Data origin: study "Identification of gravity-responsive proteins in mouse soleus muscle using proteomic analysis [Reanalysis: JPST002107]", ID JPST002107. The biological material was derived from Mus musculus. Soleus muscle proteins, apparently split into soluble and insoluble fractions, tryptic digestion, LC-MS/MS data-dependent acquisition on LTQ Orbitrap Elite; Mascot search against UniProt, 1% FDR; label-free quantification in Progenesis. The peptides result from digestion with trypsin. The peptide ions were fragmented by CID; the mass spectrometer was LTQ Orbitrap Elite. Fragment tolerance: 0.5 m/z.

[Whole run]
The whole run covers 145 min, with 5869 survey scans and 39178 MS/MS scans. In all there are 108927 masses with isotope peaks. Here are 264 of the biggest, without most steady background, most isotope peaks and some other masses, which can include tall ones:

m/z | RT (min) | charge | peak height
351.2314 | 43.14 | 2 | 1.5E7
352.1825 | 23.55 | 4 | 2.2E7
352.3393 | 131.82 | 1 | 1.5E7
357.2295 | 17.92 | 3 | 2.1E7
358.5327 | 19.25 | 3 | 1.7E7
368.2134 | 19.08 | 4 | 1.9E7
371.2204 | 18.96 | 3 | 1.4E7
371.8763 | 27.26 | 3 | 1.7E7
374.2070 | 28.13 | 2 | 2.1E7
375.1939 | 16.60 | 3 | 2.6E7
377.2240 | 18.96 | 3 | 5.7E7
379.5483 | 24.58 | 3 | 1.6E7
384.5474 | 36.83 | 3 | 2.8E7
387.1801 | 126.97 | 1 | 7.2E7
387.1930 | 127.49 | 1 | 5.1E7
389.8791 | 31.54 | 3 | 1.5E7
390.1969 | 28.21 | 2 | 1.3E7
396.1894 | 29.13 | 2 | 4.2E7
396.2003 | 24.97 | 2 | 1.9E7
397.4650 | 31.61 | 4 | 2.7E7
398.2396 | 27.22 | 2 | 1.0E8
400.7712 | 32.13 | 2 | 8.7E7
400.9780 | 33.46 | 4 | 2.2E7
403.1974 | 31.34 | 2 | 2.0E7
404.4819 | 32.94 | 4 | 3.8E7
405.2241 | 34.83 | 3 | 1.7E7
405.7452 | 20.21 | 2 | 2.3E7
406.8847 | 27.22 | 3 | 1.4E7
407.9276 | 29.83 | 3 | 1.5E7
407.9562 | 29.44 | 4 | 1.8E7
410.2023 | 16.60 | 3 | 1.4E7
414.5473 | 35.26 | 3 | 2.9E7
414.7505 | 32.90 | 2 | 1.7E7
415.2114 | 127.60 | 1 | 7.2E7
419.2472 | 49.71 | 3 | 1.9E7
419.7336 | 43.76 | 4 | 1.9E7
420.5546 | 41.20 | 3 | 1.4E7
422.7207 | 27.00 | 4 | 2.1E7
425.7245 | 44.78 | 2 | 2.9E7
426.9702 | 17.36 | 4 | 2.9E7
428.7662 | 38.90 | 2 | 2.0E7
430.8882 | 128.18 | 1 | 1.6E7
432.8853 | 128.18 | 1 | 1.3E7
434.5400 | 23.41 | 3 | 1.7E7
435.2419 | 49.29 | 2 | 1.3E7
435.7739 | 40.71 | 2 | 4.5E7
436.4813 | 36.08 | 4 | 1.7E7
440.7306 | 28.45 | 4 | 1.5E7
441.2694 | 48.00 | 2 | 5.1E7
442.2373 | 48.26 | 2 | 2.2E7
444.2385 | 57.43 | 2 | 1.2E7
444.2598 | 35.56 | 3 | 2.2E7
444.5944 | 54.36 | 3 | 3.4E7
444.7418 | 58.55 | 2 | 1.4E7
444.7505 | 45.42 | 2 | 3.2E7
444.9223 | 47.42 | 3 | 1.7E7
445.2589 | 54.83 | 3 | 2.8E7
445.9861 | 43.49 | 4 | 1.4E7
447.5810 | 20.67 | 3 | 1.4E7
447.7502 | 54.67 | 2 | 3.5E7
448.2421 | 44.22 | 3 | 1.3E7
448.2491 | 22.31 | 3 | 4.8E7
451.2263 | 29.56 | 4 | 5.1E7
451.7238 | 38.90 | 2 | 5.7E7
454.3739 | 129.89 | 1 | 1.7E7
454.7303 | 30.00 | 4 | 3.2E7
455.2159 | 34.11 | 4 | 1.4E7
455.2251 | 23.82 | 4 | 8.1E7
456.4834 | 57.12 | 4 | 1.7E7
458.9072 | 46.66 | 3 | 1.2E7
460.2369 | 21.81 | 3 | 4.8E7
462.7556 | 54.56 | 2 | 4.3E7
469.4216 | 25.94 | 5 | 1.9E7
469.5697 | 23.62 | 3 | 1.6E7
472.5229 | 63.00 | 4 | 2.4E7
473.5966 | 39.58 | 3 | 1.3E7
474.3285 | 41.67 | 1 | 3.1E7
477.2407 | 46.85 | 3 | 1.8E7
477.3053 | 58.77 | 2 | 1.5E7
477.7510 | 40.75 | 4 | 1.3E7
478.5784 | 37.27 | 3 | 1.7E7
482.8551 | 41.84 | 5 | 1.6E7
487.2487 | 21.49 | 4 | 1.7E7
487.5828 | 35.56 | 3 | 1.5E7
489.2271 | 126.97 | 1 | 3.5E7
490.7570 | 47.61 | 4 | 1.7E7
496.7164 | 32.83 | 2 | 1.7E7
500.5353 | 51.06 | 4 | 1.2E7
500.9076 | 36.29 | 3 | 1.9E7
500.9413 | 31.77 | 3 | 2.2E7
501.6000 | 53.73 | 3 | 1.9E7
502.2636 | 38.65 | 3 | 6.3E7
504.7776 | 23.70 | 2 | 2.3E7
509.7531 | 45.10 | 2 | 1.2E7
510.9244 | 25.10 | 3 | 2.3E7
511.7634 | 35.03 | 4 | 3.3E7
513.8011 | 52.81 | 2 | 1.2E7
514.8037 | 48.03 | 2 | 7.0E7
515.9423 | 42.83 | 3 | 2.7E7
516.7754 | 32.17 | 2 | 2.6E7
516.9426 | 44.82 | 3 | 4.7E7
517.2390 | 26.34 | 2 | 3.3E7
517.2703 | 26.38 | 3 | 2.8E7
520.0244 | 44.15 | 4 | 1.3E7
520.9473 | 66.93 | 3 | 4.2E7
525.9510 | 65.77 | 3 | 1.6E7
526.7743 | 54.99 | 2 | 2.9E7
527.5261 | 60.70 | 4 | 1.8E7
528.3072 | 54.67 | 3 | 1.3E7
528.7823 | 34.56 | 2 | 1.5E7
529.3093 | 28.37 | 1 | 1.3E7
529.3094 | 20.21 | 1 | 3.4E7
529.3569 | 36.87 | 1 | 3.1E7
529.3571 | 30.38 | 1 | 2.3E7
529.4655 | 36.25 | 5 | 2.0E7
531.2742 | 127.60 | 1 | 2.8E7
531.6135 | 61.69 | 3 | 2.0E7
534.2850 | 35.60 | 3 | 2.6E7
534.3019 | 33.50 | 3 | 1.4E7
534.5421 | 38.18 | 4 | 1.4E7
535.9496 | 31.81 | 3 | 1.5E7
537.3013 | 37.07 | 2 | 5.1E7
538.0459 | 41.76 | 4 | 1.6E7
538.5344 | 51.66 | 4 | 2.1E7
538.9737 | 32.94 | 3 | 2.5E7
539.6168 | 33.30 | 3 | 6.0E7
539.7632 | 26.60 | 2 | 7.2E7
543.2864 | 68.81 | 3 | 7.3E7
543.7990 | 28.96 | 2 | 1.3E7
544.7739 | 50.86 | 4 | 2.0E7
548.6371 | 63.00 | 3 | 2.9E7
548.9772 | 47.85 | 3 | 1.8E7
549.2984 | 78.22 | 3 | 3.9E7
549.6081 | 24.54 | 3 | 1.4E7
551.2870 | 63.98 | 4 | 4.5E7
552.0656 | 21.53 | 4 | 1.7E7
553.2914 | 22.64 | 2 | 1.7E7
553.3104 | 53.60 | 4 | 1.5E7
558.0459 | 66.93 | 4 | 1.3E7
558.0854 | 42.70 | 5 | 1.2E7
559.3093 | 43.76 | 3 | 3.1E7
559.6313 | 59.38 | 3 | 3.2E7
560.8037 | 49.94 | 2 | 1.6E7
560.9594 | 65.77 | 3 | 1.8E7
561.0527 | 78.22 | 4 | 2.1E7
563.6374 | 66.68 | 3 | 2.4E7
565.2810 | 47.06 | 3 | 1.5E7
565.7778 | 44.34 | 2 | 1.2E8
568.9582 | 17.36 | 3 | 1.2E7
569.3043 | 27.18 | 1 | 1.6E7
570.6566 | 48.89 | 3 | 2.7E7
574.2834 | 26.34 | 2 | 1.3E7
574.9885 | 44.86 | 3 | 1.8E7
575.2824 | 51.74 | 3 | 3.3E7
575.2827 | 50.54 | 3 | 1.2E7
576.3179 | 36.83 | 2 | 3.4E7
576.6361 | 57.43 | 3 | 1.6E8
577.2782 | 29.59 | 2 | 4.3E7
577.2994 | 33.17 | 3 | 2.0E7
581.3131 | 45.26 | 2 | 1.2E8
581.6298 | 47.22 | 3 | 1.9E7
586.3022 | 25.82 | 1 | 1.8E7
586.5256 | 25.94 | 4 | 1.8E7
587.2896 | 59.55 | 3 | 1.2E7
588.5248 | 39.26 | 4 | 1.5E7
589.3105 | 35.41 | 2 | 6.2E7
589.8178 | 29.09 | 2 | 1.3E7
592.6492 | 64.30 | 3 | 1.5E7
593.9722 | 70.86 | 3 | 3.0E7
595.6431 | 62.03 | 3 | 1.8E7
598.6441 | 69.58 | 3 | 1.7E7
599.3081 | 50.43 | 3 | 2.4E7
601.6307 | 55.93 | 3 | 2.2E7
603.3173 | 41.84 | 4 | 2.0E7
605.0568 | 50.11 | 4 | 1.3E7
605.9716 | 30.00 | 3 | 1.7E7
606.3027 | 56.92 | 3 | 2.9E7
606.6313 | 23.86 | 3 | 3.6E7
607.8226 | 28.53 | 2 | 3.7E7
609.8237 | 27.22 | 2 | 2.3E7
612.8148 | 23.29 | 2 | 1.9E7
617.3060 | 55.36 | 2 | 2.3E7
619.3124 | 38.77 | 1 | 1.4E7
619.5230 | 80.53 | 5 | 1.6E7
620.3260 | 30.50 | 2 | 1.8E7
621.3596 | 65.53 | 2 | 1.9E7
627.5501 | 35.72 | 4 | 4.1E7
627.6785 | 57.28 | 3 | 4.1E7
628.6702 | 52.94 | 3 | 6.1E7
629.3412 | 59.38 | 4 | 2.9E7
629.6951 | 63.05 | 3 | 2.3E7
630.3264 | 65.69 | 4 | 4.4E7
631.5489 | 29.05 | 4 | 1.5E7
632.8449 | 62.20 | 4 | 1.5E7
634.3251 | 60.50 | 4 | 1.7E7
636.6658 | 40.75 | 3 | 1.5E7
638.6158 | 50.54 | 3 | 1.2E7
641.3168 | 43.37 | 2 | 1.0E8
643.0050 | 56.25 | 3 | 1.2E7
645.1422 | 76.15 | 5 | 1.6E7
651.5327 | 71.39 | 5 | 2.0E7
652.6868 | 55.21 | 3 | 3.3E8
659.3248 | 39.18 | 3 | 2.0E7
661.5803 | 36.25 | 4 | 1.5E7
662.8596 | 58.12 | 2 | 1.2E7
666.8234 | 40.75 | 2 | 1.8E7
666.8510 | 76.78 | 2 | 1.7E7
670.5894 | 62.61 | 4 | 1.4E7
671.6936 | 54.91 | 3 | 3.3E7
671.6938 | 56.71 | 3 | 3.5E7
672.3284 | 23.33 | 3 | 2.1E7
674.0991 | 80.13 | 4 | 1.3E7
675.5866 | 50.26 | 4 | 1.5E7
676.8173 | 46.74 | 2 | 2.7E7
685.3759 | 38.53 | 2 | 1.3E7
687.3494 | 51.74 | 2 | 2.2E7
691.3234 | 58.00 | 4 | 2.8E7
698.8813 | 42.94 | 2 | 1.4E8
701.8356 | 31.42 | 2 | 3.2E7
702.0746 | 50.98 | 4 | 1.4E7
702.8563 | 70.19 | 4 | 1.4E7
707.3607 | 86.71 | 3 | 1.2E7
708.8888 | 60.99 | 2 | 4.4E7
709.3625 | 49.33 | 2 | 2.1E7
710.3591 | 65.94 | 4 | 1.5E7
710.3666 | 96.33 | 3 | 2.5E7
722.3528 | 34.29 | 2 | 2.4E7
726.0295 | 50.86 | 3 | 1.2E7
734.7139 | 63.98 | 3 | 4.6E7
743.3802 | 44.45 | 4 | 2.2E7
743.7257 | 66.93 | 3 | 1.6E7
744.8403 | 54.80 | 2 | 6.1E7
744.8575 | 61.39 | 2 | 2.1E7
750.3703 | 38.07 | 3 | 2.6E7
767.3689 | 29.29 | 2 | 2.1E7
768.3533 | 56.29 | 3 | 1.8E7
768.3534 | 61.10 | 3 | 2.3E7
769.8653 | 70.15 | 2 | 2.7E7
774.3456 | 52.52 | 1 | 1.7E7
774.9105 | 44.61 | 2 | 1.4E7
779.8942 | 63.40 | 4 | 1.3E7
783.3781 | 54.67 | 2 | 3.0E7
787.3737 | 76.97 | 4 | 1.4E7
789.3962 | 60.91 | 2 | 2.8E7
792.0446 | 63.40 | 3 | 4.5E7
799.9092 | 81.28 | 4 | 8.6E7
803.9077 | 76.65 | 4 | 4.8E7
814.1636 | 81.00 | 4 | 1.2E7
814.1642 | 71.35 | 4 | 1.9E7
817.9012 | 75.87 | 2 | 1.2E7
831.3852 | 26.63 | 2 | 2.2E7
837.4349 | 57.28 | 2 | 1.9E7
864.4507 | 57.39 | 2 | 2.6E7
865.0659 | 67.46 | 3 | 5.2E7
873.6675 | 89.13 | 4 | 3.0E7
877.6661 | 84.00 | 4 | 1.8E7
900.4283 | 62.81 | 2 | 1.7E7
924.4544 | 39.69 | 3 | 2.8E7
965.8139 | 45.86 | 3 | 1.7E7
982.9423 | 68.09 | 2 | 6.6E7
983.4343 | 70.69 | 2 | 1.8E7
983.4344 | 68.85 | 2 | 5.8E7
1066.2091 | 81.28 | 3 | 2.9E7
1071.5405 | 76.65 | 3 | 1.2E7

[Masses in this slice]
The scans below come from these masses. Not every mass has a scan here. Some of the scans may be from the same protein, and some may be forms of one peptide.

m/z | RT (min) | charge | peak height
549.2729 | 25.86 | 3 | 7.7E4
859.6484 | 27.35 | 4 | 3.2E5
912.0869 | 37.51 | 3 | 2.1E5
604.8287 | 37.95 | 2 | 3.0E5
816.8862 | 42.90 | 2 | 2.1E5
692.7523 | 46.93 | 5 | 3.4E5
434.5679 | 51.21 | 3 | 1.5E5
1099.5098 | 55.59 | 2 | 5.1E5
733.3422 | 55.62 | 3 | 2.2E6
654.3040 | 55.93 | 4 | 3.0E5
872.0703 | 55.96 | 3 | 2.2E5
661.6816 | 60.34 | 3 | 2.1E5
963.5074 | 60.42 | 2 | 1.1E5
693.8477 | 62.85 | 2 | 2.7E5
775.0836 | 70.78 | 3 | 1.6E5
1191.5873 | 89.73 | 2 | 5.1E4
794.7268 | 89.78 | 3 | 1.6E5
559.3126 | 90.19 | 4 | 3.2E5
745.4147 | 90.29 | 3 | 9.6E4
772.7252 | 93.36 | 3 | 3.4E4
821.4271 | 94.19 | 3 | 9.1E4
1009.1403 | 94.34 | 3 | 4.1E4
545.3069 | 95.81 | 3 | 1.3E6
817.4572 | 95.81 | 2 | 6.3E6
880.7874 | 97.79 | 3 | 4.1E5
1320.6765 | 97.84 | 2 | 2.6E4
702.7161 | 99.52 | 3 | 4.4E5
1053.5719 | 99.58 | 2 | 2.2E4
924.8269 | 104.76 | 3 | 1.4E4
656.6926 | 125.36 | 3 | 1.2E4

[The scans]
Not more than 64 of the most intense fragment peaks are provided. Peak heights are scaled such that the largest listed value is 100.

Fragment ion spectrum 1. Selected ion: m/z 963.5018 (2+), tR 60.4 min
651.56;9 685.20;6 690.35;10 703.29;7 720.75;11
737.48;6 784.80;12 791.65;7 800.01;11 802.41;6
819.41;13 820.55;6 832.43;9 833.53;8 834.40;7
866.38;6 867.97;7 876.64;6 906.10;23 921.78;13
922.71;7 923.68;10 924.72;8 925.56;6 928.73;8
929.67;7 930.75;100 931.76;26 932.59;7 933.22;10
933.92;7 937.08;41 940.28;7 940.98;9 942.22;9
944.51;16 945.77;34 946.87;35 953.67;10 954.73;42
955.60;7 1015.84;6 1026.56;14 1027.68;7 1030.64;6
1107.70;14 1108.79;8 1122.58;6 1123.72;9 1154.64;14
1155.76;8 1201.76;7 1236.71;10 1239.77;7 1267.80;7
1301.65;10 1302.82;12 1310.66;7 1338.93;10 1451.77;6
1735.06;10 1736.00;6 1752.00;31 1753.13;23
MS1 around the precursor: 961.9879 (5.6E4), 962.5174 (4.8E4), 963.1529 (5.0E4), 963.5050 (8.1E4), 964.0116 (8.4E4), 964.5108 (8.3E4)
Call: RLGFSEEGSLYVLKGDR (strong)
Peak assignments:
- 1107.70: y10+
- 1236.71: y11+
- 690.35: b6+
- 819.41: b7+
- 1239.77: b11+
- 1338.93: b12+
- 1451.77: b13+
- 1752.00: b16+
- 832.43: y7-H2O+
- 802.41: b7-NH3+
- 1735.06: b16-NH3+
- 1310.66: a12+
- 954.73: precursor-H2O++
- 820.55: b7+ iso1
- 1108.79: y10+ iso1
- 1736.00: b16-NH3+ iso1
- 1753.13: b16+ iso1

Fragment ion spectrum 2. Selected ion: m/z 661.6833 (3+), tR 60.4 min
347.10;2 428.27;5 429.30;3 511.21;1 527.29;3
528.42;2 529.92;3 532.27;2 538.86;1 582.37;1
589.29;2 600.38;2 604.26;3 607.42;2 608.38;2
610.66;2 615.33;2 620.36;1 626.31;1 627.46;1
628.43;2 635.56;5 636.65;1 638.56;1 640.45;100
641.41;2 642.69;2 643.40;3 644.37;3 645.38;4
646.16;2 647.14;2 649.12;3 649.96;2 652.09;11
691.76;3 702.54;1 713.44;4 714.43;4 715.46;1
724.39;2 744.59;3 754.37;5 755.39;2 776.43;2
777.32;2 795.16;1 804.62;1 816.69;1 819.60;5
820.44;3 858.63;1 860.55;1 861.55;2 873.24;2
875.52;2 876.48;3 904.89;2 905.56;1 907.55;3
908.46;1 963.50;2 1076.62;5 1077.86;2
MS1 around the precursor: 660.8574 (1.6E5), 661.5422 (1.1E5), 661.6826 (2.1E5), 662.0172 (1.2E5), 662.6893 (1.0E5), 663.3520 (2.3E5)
Call: RLGFSEEGSLYVLK[Carbamidomethyl]GDR (moderate); or RLGFSEEGSLYVLKGD[Carbamidomethyl]R (very weak)
Positional isomers that this scan does not fully resolve.
Peak assignments under the best match:
- 532.27: y4+
- 645.38: y5+
- 744.59: y6+
- 907.55: y7+
- 876.48: b8+
- 1076.62: b10+
- 908.46: y7+ iso1

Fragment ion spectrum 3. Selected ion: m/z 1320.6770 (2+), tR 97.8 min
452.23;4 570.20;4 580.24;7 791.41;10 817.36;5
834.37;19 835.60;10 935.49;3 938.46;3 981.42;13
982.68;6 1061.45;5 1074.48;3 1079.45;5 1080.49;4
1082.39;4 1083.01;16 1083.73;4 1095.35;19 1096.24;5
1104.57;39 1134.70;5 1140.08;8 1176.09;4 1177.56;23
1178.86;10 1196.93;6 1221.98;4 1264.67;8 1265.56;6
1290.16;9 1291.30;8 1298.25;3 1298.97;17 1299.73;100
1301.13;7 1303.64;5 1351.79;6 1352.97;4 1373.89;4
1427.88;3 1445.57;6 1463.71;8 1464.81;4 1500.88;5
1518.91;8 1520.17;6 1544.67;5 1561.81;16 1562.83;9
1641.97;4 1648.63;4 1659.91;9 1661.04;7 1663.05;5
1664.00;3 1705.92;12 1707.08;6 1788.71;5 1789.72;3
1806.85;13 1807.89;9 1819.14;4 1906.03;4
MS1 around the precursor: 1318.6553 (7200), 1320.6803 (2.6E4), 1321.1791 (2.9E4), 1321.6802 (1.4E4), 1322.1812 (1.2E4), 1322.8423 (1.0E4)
Call: TFGGAPGFSLGSPLSSPVFPR[Deamidated]AGFGTK (strong)
Peak assignments:
- 452.23: y4+
- 580.24: y6+
- 834.37: y8+
- 981.42: y9+
- 1177.56: y11+
- 1264.67: y12+
- 1351.79: y13+
- 1561.81: y15+
- 1705.92: y17+
- 1906.03: y19+
- 1104.57: y22++
- 935.49: b10+
- 1079.45: b12+
- 1463.71: b16+
- 1659.91: b18+
- 1806.85: b19+
- 817.36: y8-NH3+
- 570.20: b7-H2O+
- 1061.45: b12-H2O+
- 1095.35: b23++ or y22-H2O++
- 1265.56: y12+ iso1
- 1352.97: y13+ iso1
- 1562.83: y15+ iso1
- 1661.04: b18+ iso1
- 1707.08: y17+ iso1
- 1807.89: b19+ iso1

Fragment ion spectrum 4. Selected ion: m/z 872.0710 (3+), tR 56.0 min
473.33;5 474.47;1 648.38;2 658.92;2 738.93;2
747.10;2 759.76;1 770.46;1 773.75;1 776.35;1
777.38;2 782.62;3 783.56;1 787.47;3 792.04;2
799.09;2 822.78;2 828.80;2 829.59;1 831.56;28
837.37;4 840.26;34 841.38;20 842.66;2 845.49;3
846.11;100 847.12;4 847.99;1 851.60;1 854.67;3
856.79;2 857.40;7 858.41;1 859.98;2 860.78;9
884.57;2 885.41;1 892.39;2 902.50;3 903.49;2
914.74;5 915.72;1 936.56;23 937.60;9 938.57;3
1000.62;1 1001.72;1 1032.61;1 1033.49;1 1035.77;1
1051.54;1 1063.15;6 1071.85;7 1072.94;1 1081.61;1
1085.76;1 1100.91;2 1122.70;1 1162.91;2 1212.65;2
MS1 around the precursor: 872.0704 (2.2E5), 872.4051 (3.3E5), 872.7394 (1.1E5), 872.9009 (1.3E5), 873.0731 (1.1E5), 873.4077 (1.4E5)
Call: QMRELEDRFASEAN[Deamidated]GYQDNIAR (strong)
Peak assignments:
- 473.33: y4+
- 936.56: y8+
- 914.74: y16++
- 787.47: b6+
- 902.50: b7+
- 747.10: b12++
- 782.62: b13++
- 840.26: b14++
- 1071.85: b18++
- 474.47: y4+ iso1
- 903.49: b7+ iso1
- 937.60: y8+ iso1

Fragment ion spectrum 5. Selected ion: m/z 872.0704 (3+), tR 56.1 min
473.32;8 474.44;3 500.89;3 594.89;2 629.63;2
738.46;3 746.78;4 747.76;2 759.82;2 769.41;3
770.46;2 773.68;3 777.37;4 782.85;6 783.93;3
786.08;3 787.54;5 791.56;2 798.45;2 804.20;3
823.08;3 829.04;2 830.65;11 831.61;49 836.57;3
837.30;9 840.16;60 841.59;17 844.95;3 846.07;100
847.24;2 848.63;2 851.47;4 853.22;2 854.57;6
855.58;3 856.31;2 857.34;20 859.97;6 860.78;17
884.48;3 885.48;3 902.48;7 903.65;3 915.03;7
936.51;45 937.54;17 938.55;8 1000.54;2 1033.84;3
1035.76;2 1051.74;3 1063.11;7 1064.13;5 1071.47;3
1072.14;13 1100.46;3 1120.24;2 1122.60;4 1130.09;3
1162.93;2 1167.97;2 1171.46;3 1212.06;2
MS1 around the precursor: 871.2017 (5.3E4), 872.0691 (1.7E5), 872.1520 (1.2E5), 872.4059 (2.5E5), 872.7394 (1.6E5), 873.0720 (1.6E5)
The same precursor as scan 4 and at about the same time. The peaks in common include scan 4's b6+, b7+, b14++, y4+ and y8+.
Call: QMRELEDRFASEAN[Deamidated]GYQDNIAR (strong)
Peak assignments:
- 473.32: y4+
- 936.51: y8+
- 1122.60: y10+
- 857.34: y15++
- 787.54: b6+
- 902.48: b7+
- 840.16: b14++
- 769.41: b6-H2O+
- 884.48: b7-H2O+
- 474.44: y4+ iso1
- 903.65: b7+ iso1
- 937.54: y8+ iso1

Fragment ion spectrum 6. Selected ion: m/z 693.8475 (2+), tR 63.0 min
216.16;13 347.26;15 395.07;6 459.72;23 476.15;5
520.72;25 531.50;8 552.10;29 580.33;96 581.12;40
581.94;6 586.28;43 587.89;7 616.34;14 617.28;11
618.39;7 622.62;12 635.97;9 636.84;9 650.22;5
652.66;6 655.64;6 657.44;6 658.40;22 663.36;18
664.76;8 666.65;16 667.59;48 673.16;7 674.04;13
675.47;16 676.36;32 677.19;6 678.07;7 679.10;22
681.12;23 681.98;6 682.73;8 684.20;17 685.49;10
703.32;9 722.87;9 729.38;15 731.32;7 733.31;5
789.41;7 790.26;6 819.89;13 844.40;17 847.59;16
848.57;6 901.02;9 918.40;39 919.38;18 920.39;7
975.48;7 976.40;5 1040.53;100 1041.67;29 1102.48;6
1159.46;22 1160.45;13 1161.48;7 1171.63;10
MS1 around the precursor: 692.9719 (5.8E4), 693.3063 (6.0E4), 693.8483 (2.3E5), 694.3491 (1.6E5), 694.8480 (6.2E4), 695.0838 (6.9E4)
Call: [Carbamidomethyl]-SAMPVDAPLC[Carbamidomethyl]LR (very weak)
Peak assignments:
- 844.40: y7+
- 1040.53: y9+
- 520.72: y9++
- 1171.63: y10+
- 586.28: y10++
- 216.16: b2+
- 347.26: b3+
- 658.40: y5+ or b6+
- 729.38: b7+ or y6+
- 1041.67: y9+ iso1

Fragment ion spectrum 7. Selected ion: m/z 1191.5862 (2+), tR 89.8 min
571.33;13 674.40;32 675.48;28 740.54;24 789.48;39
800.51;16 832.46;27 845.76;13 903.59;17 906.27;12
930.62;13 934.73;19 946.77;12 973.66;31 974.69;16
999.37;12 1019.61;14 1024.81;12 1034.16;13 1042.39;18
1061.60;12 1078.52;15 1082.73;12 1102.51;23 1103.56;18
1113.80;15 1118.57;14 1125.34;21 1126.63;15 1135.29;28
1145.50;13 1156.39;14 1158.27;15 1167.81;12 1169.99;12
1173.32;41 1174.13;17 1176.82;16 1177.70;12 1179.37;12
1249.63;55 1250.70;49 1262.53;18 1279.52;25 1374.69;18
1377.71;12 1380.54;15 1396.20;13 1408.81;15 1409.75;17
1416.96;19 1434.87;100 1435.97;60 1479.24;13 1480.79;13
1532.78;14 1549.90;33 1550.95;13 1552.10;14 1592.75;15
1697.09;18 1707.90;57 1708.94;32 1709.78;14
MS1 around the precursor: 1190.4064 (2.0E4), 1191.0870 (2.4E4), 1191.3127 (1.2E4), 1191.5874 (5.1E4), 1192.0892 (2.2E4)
Call: [Carbamyl]-AANSQGNFDGKFEALDLAELTK (weak)
Peak assignments:
- 674.40: y6+
- 789.48: y7+
- 973.66: y9+
- 1102.51: y10+
- 1249.63: y11+
- 1377.71: y12+
- 1434.87: y13+
- 1549.90: y14+
- 1697.09: y15+
- 906.27: y16++
- 934.73: y17++
- 1042.39: y19++
- 1409.75: b13+
- 1480.79: b14+
- 1532.78: y14-NH3+
- 1262.53: b12-H2O+
- 974.69: y9+ iso1
- 1103.56: y10+ iso1
- 1250.70: y11+ iso1
- 1435.97: y13+ iso1
- 1550.95: y14+ iso1

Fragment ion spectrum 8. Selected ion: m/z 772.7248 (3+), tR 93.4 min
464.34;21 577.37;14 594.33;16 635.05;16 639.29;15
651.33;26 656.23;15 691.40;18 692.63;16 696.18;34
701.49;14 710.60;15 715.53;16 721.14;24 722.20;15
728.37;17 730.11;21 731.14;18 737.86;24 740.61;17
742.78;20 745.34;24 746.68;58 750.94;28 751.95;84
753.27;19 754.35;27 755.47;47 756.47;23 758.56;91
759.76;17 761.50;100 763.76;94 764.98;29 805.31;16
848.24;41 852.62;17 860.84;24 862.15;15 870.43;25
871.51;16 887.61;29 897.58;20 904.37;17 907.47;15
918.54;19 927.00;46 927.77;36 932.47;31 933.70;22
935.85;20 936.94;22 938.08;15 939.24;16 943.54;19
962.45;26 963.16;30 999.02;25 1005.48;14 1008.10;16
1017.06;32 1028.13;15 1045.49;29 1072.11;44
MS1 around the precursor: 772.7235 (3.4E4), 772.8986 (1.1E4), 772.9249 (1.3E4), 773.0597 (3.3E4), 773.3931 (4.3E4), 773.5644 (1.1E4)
Call: [Carbamyl]-LQEEIQLREEAENNLAAFR (strong)
Peak assignments:
- 464.34: y4+
- 577.37: y5+
- 691.40: y6+
- 805.31: y7+
- 1005.48: y9+
- 710.60: y12++
- 887.61: y15++
- 897.58: b7+
- 870.43: b14++
- 927.00: b15++
- 962.45: b16++
- 639.29: b5-NH3+
- 656.23: b5+ or b10++

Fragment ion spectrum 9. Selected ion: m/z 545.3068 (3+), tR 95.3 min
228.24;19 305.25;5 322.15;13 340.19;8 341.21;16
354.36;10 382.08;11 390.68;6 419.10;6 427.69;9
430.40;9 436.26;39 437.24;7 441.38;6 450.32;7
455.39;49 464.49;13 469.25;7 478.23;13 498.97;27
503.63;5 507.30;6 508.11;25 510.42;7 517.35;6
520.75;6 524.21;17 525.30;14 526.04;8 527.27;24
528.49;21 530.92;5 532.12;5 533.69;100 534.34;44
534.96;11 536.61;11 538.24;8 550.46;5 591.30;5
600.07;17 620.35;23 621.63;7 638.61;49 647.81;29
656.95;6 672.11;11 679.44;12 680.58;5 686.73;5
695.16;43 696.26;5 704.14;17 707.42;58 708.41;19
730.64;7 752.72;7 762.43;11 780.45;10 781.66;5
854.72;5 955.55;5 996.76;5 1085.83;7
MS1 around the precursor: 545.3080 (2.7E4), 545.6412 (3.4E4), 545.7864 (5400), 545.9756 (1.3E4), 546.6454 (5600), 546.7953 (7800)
Call: INLPIQTFSALNFR (very strong)
Peak assignments:
- 322.15: y2+
- 436.26: y3+
- 620.35: y5+
- 707.42: y6+
- 354.36: y6++
- 427.69: y7++
- 955.55: y8+
- 478.23: y8++
- 704.14: y12++
- 228.24: b2+
- 341.21: b3+
- 679.44: b6+
- 340.19: b6++
- 780.45: b7+
- 390.68: b7++
- 464.49: b8++
- 508.11: b9++
- 600.07: b11++
- 656.95: b12++
- 730.64: b13++
- 305.25: y2-NH3+
- 469.25: y8-H2O++
- 638.61: y11-H2O++
- 695.16: y12-H2O++
- 762.43: b7-H2O+
- 455.39: b8-H2O++
- 498.97: b9-H2O++
- 534.34: b10-H2O++ or b5-NH3+
- 647.81: y11++ or b12-H2O++
- 437.24: y3+ iso1
- 680.58: b6+ iso1
- 708.41: y6+ iso1

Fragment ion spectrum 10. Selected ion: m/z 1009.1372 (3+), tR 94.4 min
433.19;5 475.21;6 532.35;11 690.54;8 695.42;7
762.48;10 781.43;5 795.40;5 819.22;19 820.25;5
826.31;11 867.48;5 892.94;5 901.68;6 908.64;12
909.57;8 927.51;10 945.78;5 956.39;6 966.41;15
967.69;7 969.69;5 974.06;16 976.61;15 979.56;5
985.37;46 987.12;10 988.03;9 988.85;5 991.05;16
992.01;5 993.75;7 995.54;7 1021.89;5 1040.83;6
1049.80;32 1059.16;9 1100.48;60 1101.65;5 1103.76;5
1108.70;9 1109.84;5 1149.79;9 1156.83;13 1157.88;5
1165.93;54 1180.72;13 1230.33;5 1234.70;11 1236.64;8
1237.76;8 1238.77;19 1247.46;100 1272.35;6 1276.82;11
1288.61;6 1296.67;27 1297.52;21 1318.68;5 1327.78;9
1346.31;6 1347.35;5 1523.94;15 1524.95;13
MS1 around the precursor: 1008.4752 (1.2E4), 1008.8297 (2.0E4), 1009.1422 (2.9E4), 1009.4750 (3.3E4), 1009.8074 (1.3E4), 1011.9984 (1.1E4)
Call: GFEVVYMTEPIDEYC[Carbamidomethyl]VQ[Deamidated]QLKEFDGK (very weak); or GFEVVYMTEPIDEYC[Carbamidomethyl]VQQ[Deamidated]LKEFDGK (very weak); or GFEVVYMTEPIDEYC[Carbamidomethyl]VQQLKEFDGK isolated at M+1 (very weak)
Peak assignments under the best match:
- 985.37: y16++
- 1049.80: y17++
- 1100.48: y18++
- 1165.93: y19++
- 1247.46: y20++
- 433.19: b4+
- 532.35: b5+
- 695.42: b6+
- 826.31: b7+
- 927.51: b8+
- 976.61: y16-H2O++
- 908.64: b15-H2O++
- 1238.77: y20-H2O++ or a11+

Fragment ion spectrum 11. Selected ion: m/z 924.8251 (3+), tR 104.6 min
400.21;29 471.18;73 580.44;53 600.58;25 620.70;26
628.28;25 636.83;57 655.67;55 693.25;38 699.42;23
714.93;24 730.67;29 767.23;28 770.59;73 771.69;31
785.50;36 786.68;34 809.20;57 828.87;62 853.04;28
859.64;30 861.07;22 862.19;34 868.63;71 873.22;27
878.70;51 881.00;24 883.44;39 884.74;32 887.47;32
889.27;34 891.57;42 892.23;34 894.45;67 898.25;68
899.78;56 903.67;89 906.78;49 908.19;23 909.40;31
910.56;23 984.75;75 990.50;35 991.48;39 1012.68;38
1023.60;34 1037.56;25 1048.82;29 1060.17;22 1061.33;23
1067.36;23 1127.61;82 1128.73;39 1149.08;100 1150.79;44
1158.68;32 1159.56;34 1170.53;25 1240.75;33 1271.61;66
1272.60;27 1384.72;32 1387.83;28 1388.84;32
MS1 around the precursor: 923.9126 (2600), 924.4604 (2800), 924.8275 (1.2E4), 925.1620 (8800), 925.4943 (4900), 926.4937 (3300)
Call: AFEEAEKN[Deamidated]APAIIFIDELDAIAPKR (moderate); or AFEEAEKNAPAIIFIDELDAIAPKR isolated at M+1 (very weak)
Either deamidation, or the instrument picked a heavier isotope.
Peak assignments under the best match:
- 400.21: y3+
- 471.18: y4+
- 655.67: y6+
- 770.59: y7+
- 883.44: y8+
- 1012.68: y9+
- 1127.61: y10+
- 1240.75: y11+
- 1387.83: y12+
- 891.57: y16++
- 984.75: y18++
- 1048.82: y19++
- 1149.08: y21++
- 991.48: b9+
- 1159.56: b11+
- 580.44: b11++
- 636.83: b12++
- 693.25: b13++
- 767.23: b14++
- 881.00: b16++
- 628.28: b12-H2O++ or b12-NH3++
- 771.69: y7+ iso1
- 1128.73: y10+ iso1

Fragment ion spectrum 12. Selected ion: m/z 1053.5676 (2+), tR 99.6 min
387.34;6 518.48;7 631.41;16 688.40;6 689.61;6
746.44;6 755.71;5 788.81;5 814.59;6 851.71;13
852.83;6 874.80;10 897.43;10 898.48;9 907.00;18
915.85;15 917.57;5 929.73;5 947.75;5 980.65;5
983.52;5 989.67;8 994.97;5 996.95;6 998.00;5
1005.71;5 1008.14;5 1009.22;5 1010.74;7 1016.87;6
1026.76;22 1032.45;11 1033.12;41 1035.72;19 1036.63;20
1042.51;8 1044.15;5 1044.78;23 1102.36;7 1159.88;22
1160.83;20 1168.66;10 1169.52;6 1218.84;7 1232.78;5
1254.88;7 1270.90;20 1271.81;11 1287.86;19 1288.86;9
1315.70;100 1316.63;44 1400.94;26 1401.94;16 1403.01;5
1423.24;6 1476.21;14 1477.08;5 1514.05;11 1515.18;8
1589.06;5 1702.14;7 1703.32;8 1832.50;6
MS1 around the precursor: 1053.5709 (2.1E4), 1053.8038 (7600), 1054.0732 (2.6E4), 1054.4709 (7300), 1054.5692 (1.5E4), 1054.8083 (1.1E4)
Call: LYQSTLLQDGLKDLLEEK (very strong)
Peak assignments:
- 518.48: y4+
- 631.41: y5+
- 746.44: y6+
- 874.80: y7+
- 1159.88: y10+
- 1287.86: y11+
- 1400.94: y12+
- 1514.05: y13+
- 915.85: y16++
- 947.75: b8+
- 1232.78: b11+
- 1589.06: b14+
- 1026.76: y9-H2O+
- 1270.90: y11-NH3+
- 688.40: b6-H2O+
- 929.73: b8-H2O+
- 851.71: y15++ or b15++
- 1160.83: y10+ iso1
- 1271.81: y11-NH3+ iso1
- 1288.86: y11+ iso1
- 1401.94: y12+ iso1
- 1515.18: y13+ iso1

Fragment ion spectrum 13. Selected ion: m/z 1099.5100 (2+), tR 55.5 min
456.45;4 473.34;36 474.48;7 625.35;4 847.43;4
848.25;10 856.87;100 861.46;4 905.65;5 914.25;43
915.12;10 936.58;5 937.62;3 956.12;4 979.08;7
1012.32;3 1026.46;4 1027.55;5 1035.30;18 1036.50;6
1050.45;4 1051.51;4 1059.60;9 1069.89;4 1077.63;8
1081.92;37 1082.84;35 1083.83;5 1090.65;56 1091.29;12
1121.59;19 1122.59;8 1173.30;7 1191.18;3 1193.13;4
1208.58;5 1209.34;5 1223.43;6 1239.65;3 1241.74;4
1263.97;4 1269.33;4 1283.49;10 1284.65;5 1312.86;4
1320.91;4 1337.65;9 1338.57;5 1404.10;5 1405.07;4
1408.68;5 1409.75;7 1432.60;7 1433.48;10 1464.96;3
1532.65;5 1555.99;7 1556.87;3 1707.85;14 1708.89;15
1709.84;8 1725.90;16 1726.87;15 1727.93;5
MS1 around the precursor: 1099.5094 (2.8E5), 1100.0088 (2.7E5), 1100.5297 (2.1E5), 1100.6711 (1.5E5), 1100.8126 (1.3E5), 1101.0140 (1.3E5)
Against scan 5, this peptide measures about 416.18 Da lighter. Shared peaks include that scan's y4+, y8+ and y15++.
Call: ELEDRFASEANGYQDNIAR (very strong)
Peak assignments:
- 473.34: y4+
- 936.58: y8+
- 1050.45: y9+
- 1121.59: y10+
- 1337.65: y12+
- 1408.68: y13+
- 1555.99: y14+
- 856.87: y15++
- 914.25: y16++
- 1035.30: y18++
- 1077.63: b9+
- 1725.90: b15+
- 456.45: y4-NH3+
- 625.35: b5-H2O+
- 1059.60: b9-H2O+
- 1707.85: b15-H2O+
- 1090.65: precursor-H2O++
- 474.48: y4+ iso1
- 937.62: y8+ iso1
- 1122.59: y10+ iso1
- 1338.57: y12+ iso1
- 1556.87: y14+ iso1
- 1726.87: b15+ iso1

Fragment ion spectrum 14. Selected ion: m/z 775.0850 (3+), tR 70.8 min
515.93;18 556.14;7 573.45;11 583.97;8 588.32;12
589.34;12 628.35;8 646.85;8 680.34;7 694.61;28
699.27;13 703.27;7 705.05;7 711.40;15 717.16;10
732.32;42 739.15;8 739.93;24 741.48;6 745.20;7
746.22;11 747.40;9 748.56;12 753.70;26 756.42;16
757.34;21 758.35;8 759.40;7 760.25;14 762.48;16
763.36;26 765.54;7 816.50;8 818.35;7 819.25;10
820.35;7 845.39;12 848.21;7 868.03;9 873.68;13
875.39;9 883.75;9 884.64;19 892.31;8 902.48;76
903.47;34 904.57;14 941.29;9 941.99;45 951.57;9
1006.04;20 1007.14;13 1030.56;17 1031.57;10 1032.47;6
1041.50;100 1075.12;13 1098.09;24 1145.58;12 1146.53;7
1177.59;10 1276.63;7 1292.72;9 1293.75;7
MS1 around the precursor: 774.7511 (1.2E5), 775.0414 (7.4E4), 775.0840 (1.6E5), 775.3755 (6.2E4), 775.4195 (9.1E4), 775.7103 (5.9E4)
Call: QGRIVVFQYSDGKLQTVAE[Carbamidomethyl]K (very weak); or QGRIVVFQYSDGKLQTVAEK[Carbamidomethyl] (very weak)
Positional isomers that this scan does not fully resolve.
Peak assignments under the best match:
- 732.32: y6+
- 845.39: y7+
- 1030.56: y9+
- 515.93: y9++
- 1145.58: y10+
- 573.45: y10++
- 762.48: y13++
- 1098.09: y19++
- 739.93: b13++
- 1276.63: b11-NH3+
- 951.57: b17-H2O++
- 1031.57: y9+ iso1
- 1146.53: y10+ iso1

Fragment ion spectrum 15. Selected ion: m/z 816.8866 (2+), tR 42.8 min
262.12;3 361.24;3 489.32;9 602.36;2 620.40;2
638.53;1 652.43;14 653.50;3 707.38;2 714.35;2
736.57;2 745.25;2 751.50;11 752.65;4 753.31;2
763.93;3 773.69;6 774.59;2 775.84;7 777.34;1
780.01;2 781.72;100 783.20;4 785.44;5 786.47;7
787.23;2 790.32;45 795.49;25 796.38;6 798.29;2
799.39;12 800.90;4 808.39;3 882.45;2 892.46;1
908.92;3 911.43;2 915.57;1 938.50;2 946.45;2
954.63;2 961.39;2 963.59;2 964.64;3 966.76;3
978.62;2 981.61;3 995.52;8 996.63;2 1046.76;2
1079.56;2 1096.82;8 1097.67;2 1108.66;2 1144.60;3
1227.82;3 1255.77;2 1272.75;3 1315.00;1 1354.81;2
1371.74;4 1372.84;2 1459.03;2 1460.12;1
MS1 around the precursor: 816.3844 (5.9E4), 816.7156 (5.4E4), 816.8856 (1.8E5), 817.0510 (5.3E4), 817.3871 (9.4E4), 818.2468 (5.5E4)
Call: GSSSSMTSR[Deamidated]VYQVSR (strong)
Peak assignments:
- 262.12: y2+
- 361.24: y3+
- 489.32: y4+
- 652.43: y5+
- 751.50: y6+
- 995.52: y8+
- 1096.82: y9+
- 1227.82: y10+
- 981.61: b10+
- 1144.60: b11+
- 1272.75: b12+
- 1371.74: b13+
- 963.59: b10-H2O+
- 964.64: b10-NH3+
- 653.50: y5+ iso1
- 752.65: y6+ iso1
- 996.63: y8+ iso1
- 1097.67: y9+ iso1
- 1372.84: b13+ iso1

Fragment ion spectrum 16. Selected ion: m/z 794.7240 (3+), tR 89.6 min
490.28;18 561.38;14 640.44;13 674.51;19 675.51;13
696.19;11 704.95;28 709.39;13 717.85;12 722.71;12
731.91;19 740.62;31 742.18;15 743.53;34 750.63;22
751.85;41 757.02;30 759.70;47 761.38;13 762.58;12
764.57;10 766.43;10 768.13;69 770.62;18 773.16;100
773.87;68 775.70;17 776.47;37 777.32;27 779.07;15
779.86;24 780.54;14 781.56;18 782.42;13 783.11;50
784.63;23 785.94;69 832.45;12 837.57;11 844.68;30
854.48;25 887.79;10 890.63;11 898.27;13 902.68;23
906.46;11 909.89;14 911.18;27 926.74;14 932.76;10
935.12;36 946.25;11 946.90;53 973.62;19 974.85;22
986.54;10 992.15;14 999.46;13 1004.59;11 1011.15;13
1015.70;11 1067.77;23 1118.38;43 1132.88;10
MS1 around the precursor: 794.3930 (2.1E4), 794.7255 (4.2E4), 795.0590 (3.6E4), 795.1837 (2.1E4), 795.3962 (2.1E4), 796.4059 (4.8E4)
Call: [Carbamyl]-AANSQGNFDGKFEALDLAELTK (moderate); or AANSQGNFDGK[Carbamyl]FEALDLAELTK (very weak)
Positional isomers that this scan does not fully resolve.
Peak assignments under the best match:
- 490.28: y4+
- 561.38: y5+
- 674.51: y6+
- 973.62: y9+
- 717.85: y13++
- 775.70: y14++
- 740.62: b14++
- 946.90: b18++
- 1118.38: b21++
- 902.68: y8+ or b17-H2O++

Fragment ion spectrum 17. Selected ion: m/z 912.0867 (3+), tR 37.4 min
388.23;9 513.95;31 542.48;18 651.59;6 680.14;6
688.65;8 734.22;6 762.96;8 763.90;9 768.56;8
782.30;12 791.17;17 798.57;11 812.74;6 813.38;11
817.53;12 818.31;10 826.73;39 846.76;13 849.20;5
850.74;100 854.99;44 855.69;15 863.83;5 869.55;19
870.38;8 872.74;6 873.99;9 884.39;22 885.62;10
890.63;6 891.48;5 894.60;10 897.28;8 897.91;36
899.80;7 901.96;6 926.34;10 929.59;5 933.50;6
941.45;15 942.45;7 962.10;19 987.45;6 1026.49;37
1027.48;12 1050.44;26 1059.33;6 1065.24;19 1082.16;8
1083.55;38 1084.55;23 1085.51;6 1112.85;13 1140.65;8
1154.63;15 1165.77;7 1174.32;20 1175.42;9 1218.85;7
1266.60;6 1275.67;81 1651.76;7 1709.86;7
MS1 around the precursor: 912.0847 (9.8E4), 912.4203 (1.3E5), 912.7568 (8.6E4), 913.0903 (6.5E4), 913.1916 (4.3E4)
Call: GFGSFRFPSGNQGGAGPSQGSGGGTGGSVY (weak)
Peak assignments:
- 1026.49: y12+
- 1154.63: b11+
- 762.96: b16++
- 854.99: b18++
- 782.30: b7-NH3+
- 1027.48: y12+ iso1

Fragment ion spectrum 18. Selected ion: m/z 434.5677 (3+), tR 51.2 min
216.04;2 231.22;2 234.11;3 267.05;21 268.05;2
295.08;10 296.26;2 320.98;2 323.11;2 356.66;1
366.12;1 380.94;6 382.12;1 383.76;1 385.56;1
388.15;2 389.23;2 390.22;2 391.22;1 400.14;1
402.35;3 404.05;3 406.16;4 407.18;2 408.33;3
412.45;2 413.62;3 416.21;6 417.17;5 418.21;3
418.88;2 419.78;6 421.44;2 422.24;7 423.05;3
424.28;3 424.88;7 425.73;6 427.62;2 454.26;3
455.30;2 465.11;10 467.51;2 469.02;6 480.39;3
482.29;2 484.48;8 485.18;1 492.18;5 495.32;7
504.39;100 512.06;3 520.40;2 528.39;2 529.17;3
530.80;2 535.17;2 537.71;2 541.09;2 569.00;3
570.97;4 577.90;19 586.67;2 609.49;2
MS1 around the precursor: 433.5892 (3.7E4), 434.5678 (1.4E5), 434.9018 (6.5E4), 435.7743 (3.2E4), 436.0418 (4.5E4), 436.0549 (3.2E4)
Call: FFATFDK[Carbamidomethyl]AVAK (very weak); or FFATFD[Carbamidomethyl]KAVAK (very weak)
Positional isomers that this scan does not fully resolve.
Peak assignments under the best match:
- 504.39: y9++
- 577.90: y10++
- 295.08: b2+
- 267.05: a2+

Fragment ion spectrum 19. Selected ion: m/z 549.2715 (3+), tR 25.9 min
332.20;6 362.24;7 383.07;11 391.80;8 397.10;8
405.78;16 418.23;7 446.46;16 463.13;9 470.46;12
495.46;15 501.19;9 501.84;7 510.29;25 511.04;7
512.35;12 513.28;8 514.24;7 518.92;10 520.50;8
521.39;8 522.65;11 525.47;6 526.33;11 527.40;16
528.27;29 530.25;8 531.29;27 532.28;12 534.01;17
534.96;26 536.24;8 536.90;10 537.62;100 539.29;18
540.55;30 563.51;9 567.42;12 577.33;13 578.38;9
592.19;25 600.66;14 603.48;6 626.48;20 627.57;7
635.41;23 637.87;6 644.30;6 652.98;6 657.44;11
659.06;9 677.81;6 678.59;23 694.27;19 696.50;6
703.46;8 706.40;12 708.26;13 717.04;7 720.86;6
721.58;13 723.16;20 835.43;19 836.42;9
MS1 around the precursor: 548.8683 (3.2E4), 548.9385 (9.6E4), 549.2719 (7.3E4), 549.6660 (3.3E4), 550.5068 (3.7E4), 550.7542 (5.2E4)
Call: SIMSYNGGAVMAMKGK isolated at M+1 (moderate)
Peak assignments:
- 463.13: y4+
- 835.43: y8+
- 418.23: y8++
- 723.16: y14++
- 696.50: b6+
- 405.78: b8++
- 721.58: b14++
- 657.44: y13++ or b13++
- 836.42: y8+ iso1

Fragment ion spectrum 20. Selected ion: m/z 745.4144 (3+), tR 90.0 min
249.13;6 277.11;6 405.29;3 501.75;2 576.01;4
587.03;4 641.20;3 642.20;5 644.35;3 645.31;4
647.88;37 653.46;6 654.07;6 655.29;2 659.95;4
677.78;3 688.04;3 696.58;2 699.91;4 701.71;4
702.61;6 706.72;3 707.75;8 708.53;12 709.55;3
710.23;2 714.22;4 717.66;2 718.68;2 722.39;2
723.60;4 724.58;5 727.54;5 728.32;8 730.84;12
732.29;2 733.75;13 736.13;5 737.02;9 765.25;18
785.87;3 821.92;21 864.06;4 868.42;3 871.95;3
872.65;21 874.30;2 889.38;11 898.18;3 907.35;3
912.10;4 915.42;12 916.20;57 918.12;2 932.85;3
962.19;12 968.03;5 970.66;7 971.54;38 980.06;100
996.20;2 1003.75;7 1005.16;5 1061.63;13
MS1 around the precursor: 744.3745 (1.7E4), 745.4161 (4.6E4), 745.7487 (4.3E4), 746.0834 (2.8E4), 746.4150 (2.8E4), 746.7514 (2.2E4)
Call: LYQSTLLQDGLKDLLEEKK (very strong)
Peak assignments:
- 587.03: y10++
- 644.35: y11++
- 708.53: y12++
- 765.25: y13++
- 821.92: y14++
- 871.95: y15++
- 915.42: y16++
- 707.75: y18+++
- 277.11: b2+
- 405.29: b3+
- 916.20: b16++
- 971.54: b17-H2O++
- 249.13: a2+

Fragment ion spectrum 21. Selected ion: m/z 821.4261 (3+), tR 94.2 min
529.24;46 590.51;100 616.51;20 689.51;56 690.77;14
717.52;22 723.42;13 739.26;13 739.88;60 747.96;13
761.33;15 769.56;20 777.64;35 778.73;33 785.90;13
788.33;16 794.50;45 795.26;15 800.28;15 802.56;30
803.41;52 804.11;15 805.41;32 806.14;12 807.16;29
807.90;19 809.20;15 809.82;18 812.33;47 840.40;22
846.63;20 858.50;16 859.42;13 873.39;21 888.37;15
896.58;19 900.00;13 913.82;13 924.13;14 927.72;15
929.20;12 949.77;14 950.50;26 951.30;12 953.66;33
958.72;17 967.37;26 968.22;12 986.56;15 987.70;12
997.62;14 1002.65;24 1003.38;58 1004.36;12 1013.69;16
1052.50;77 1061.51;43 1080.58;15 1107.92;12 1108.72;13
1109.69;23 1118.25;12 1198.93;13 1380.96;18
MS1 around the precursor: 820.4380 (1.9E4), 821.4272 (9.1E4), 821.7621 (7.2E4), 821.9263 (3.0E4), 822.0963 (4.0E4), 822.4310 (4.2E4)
Call: INLPIQTFSALNFR[Deamidated]ETSPEQR (strong)
Peak assignments:
- 529.24: y4+
- 616.51: y5+
- 717.52: y6+
- 846.63: y7+
- 1003.38: y8+
- 689.51: y11++
- 1061.51: y18++
- 1118.25: y19++
- 927.72: b8+
- 1198.93: b11+
- 809.20: b14++
- 924.13: b16++
- 1080.58: b19++
- 997.62: b9-NH3+
- 800.28: b14-H2O++
- 986.56: y8-NH3+ or a9+
- 1004.36: y8+ iso1

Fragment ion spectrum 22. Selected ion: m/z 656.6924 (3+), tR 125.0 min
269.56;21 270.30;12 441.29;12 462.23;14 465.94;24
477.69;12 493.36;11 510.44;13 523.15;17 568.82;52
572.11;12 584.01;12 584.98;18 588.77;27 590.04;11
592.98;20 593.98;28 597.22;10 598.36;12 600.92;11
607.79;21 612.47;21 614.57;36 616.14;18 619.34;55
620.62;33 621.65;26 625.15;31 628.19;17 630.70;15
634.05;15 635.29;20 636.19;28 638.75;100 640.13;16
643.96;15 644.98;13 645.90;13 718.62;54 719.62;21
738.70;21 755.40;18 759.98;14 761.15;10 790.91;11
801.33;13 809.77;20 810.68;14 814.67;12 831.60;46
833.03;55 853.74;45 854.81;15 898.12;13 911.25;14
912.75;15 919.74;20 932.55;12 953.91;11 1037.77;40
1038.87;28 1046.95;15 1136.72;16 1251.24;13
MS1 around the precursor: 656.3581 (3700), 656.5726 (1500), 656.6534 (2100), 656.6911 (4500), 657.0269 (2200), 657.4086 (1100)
Call: [Carbamyl]-ARPLEEALDVIVSTFHK (weak)
Peak assignments:
- 619.34: y5+
- 718.62: y6+
- 831.60: y7+
- 465.94: y8++
- 801.33: y14++
- 814.67: y7-NH3+
- 719.62: y6+ iso1

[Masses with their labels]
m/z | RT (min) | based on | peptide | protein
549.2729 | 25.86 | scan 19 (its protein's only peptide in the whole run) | SIMSYNGGAVMAMKGK isolated at M+1 (uncertain) | Psmb3, if the peptide is right (rests on one peptide)
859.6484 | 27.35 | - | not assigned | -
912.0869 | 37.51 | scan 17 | GFGSFRFPSGNQGGAGPSQGSGGGTGGSVY (uncertain) | Vcp, if the peptide is right
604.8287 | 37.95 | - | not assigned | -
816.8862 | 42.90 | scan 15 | GSSSSMTSR[Deamidated]VYQVSR | Des
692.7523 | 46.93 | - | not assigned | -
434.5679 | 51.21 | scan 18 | FFATFDK[Carbamidomethyl]AVAK (only a guess) | Casq2, if the peptide is right
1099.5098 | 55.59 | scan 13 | ELEDRFASEANGYQDNIAR | Des
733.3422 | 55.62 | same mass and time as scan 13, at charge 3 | ELEDRFASEANGYQDNIAR | Des
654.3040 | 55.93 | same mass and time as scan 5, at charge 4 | QMRELEDRFASEAN[Deamidated]GYQDNIAR | Des
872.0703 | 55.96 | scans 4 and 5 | QMRELEDRFASEAN[Deamidated]GYQDNIAR | Des
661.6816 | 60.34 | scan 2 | RLGFSEEGSLYVLK[Carbamidomethyl]GDR (uncertain) | Casq2, if the peptide is right
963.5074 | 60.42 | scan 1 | RLGFSEEGSLYVLKGDR | Casq2
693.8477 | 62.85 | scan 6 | [Carbamidomethyl]-SAMPVDAPLC[Carbamidomethyl]LR (only a guess) | Fmod, if the peptide is right
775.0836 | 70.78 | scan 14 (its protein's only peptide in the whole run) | QGRIVVFQYSDGKLQTVAE[Carbamidomethyl]K (only a guess) | Ddb1, if the peptide is right (rests on one peptide)
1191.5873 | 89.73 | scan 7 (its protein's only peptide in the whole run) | [Carbamyl]-AANSQGNFDGKFEALDLAELTK (uncertain) | Fundc2, if the peptide is right (rests on one peptide)
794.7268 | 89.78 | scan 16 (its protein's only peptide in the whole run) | [Carbamyl]-AANSQGNFDGKFEALDLAELTK (uncertain) | Fundc2, if the peptide is right (rests on one peptide)
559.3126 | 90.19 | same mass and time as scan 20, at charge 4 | LYQSTLLQDGLKDLLEEKK | Klhl41
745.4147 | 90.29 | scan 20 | LYQSTLLQDGLKDLLEEKK | Klhl41
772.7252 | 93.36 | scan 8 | [Carbamyl]-LQEEIQLREEAENNLAAFR | Des
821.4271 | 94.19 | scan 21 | INLPIQTFSALNFR[Deamidated]ETSPEQR | Des
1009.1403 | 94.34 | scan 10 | GFEVVYMTEPIDEYC[Carbamidomethyl]VQ[Deamidated]QLKEFDGK (only a guess) | Hsp90ab1, if the peptide is right
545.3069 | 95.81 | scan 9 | INLPIQTFSALNFR | Des
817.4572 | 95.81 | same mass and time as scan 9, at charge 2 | INLPIQTFSALNFR | Des
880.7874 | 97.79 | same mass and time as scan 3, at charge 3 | TFGGAPGFSLGSPLSSPVFPR[Deamidated]AGFGTK | Des
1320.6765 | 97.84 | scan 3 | TFGGAPGFSLGSPLSSPVFPR[Deamidated]AGFGTK | Des
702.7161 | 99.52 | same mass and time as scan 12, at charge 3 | LYQSTLLQDGLKDLLEEK | Klhl41
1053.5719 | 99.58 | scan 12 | LYQSTLLQDGLKDLLEEK | Klhl41
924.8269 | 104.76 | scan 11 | AFEEAEKN[Deamidated]APAIIFIDELDAIAPKR (uncertain) | Vcp
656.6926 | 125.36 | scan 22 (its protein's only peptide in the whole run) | [Carbamyl]-ARPLEEALDVIVSTFHK (uncertain) | S100a4, if the peptide is right (rests on one peptide)

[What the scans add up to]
- Scans 3, 4, 5, 8, 9, 13, 15 and 21: 7 peptides of Desmin (Des, P31001). These scans cover residues 17-58, 193-211, 347-368 and 415-435 of its 469 residues.
- Scans 12 and 20: 2 peptides of Kelch-like protein 41 (Klhl41, A2AUC9). These scans cover residues 13-31 of its 606 residues.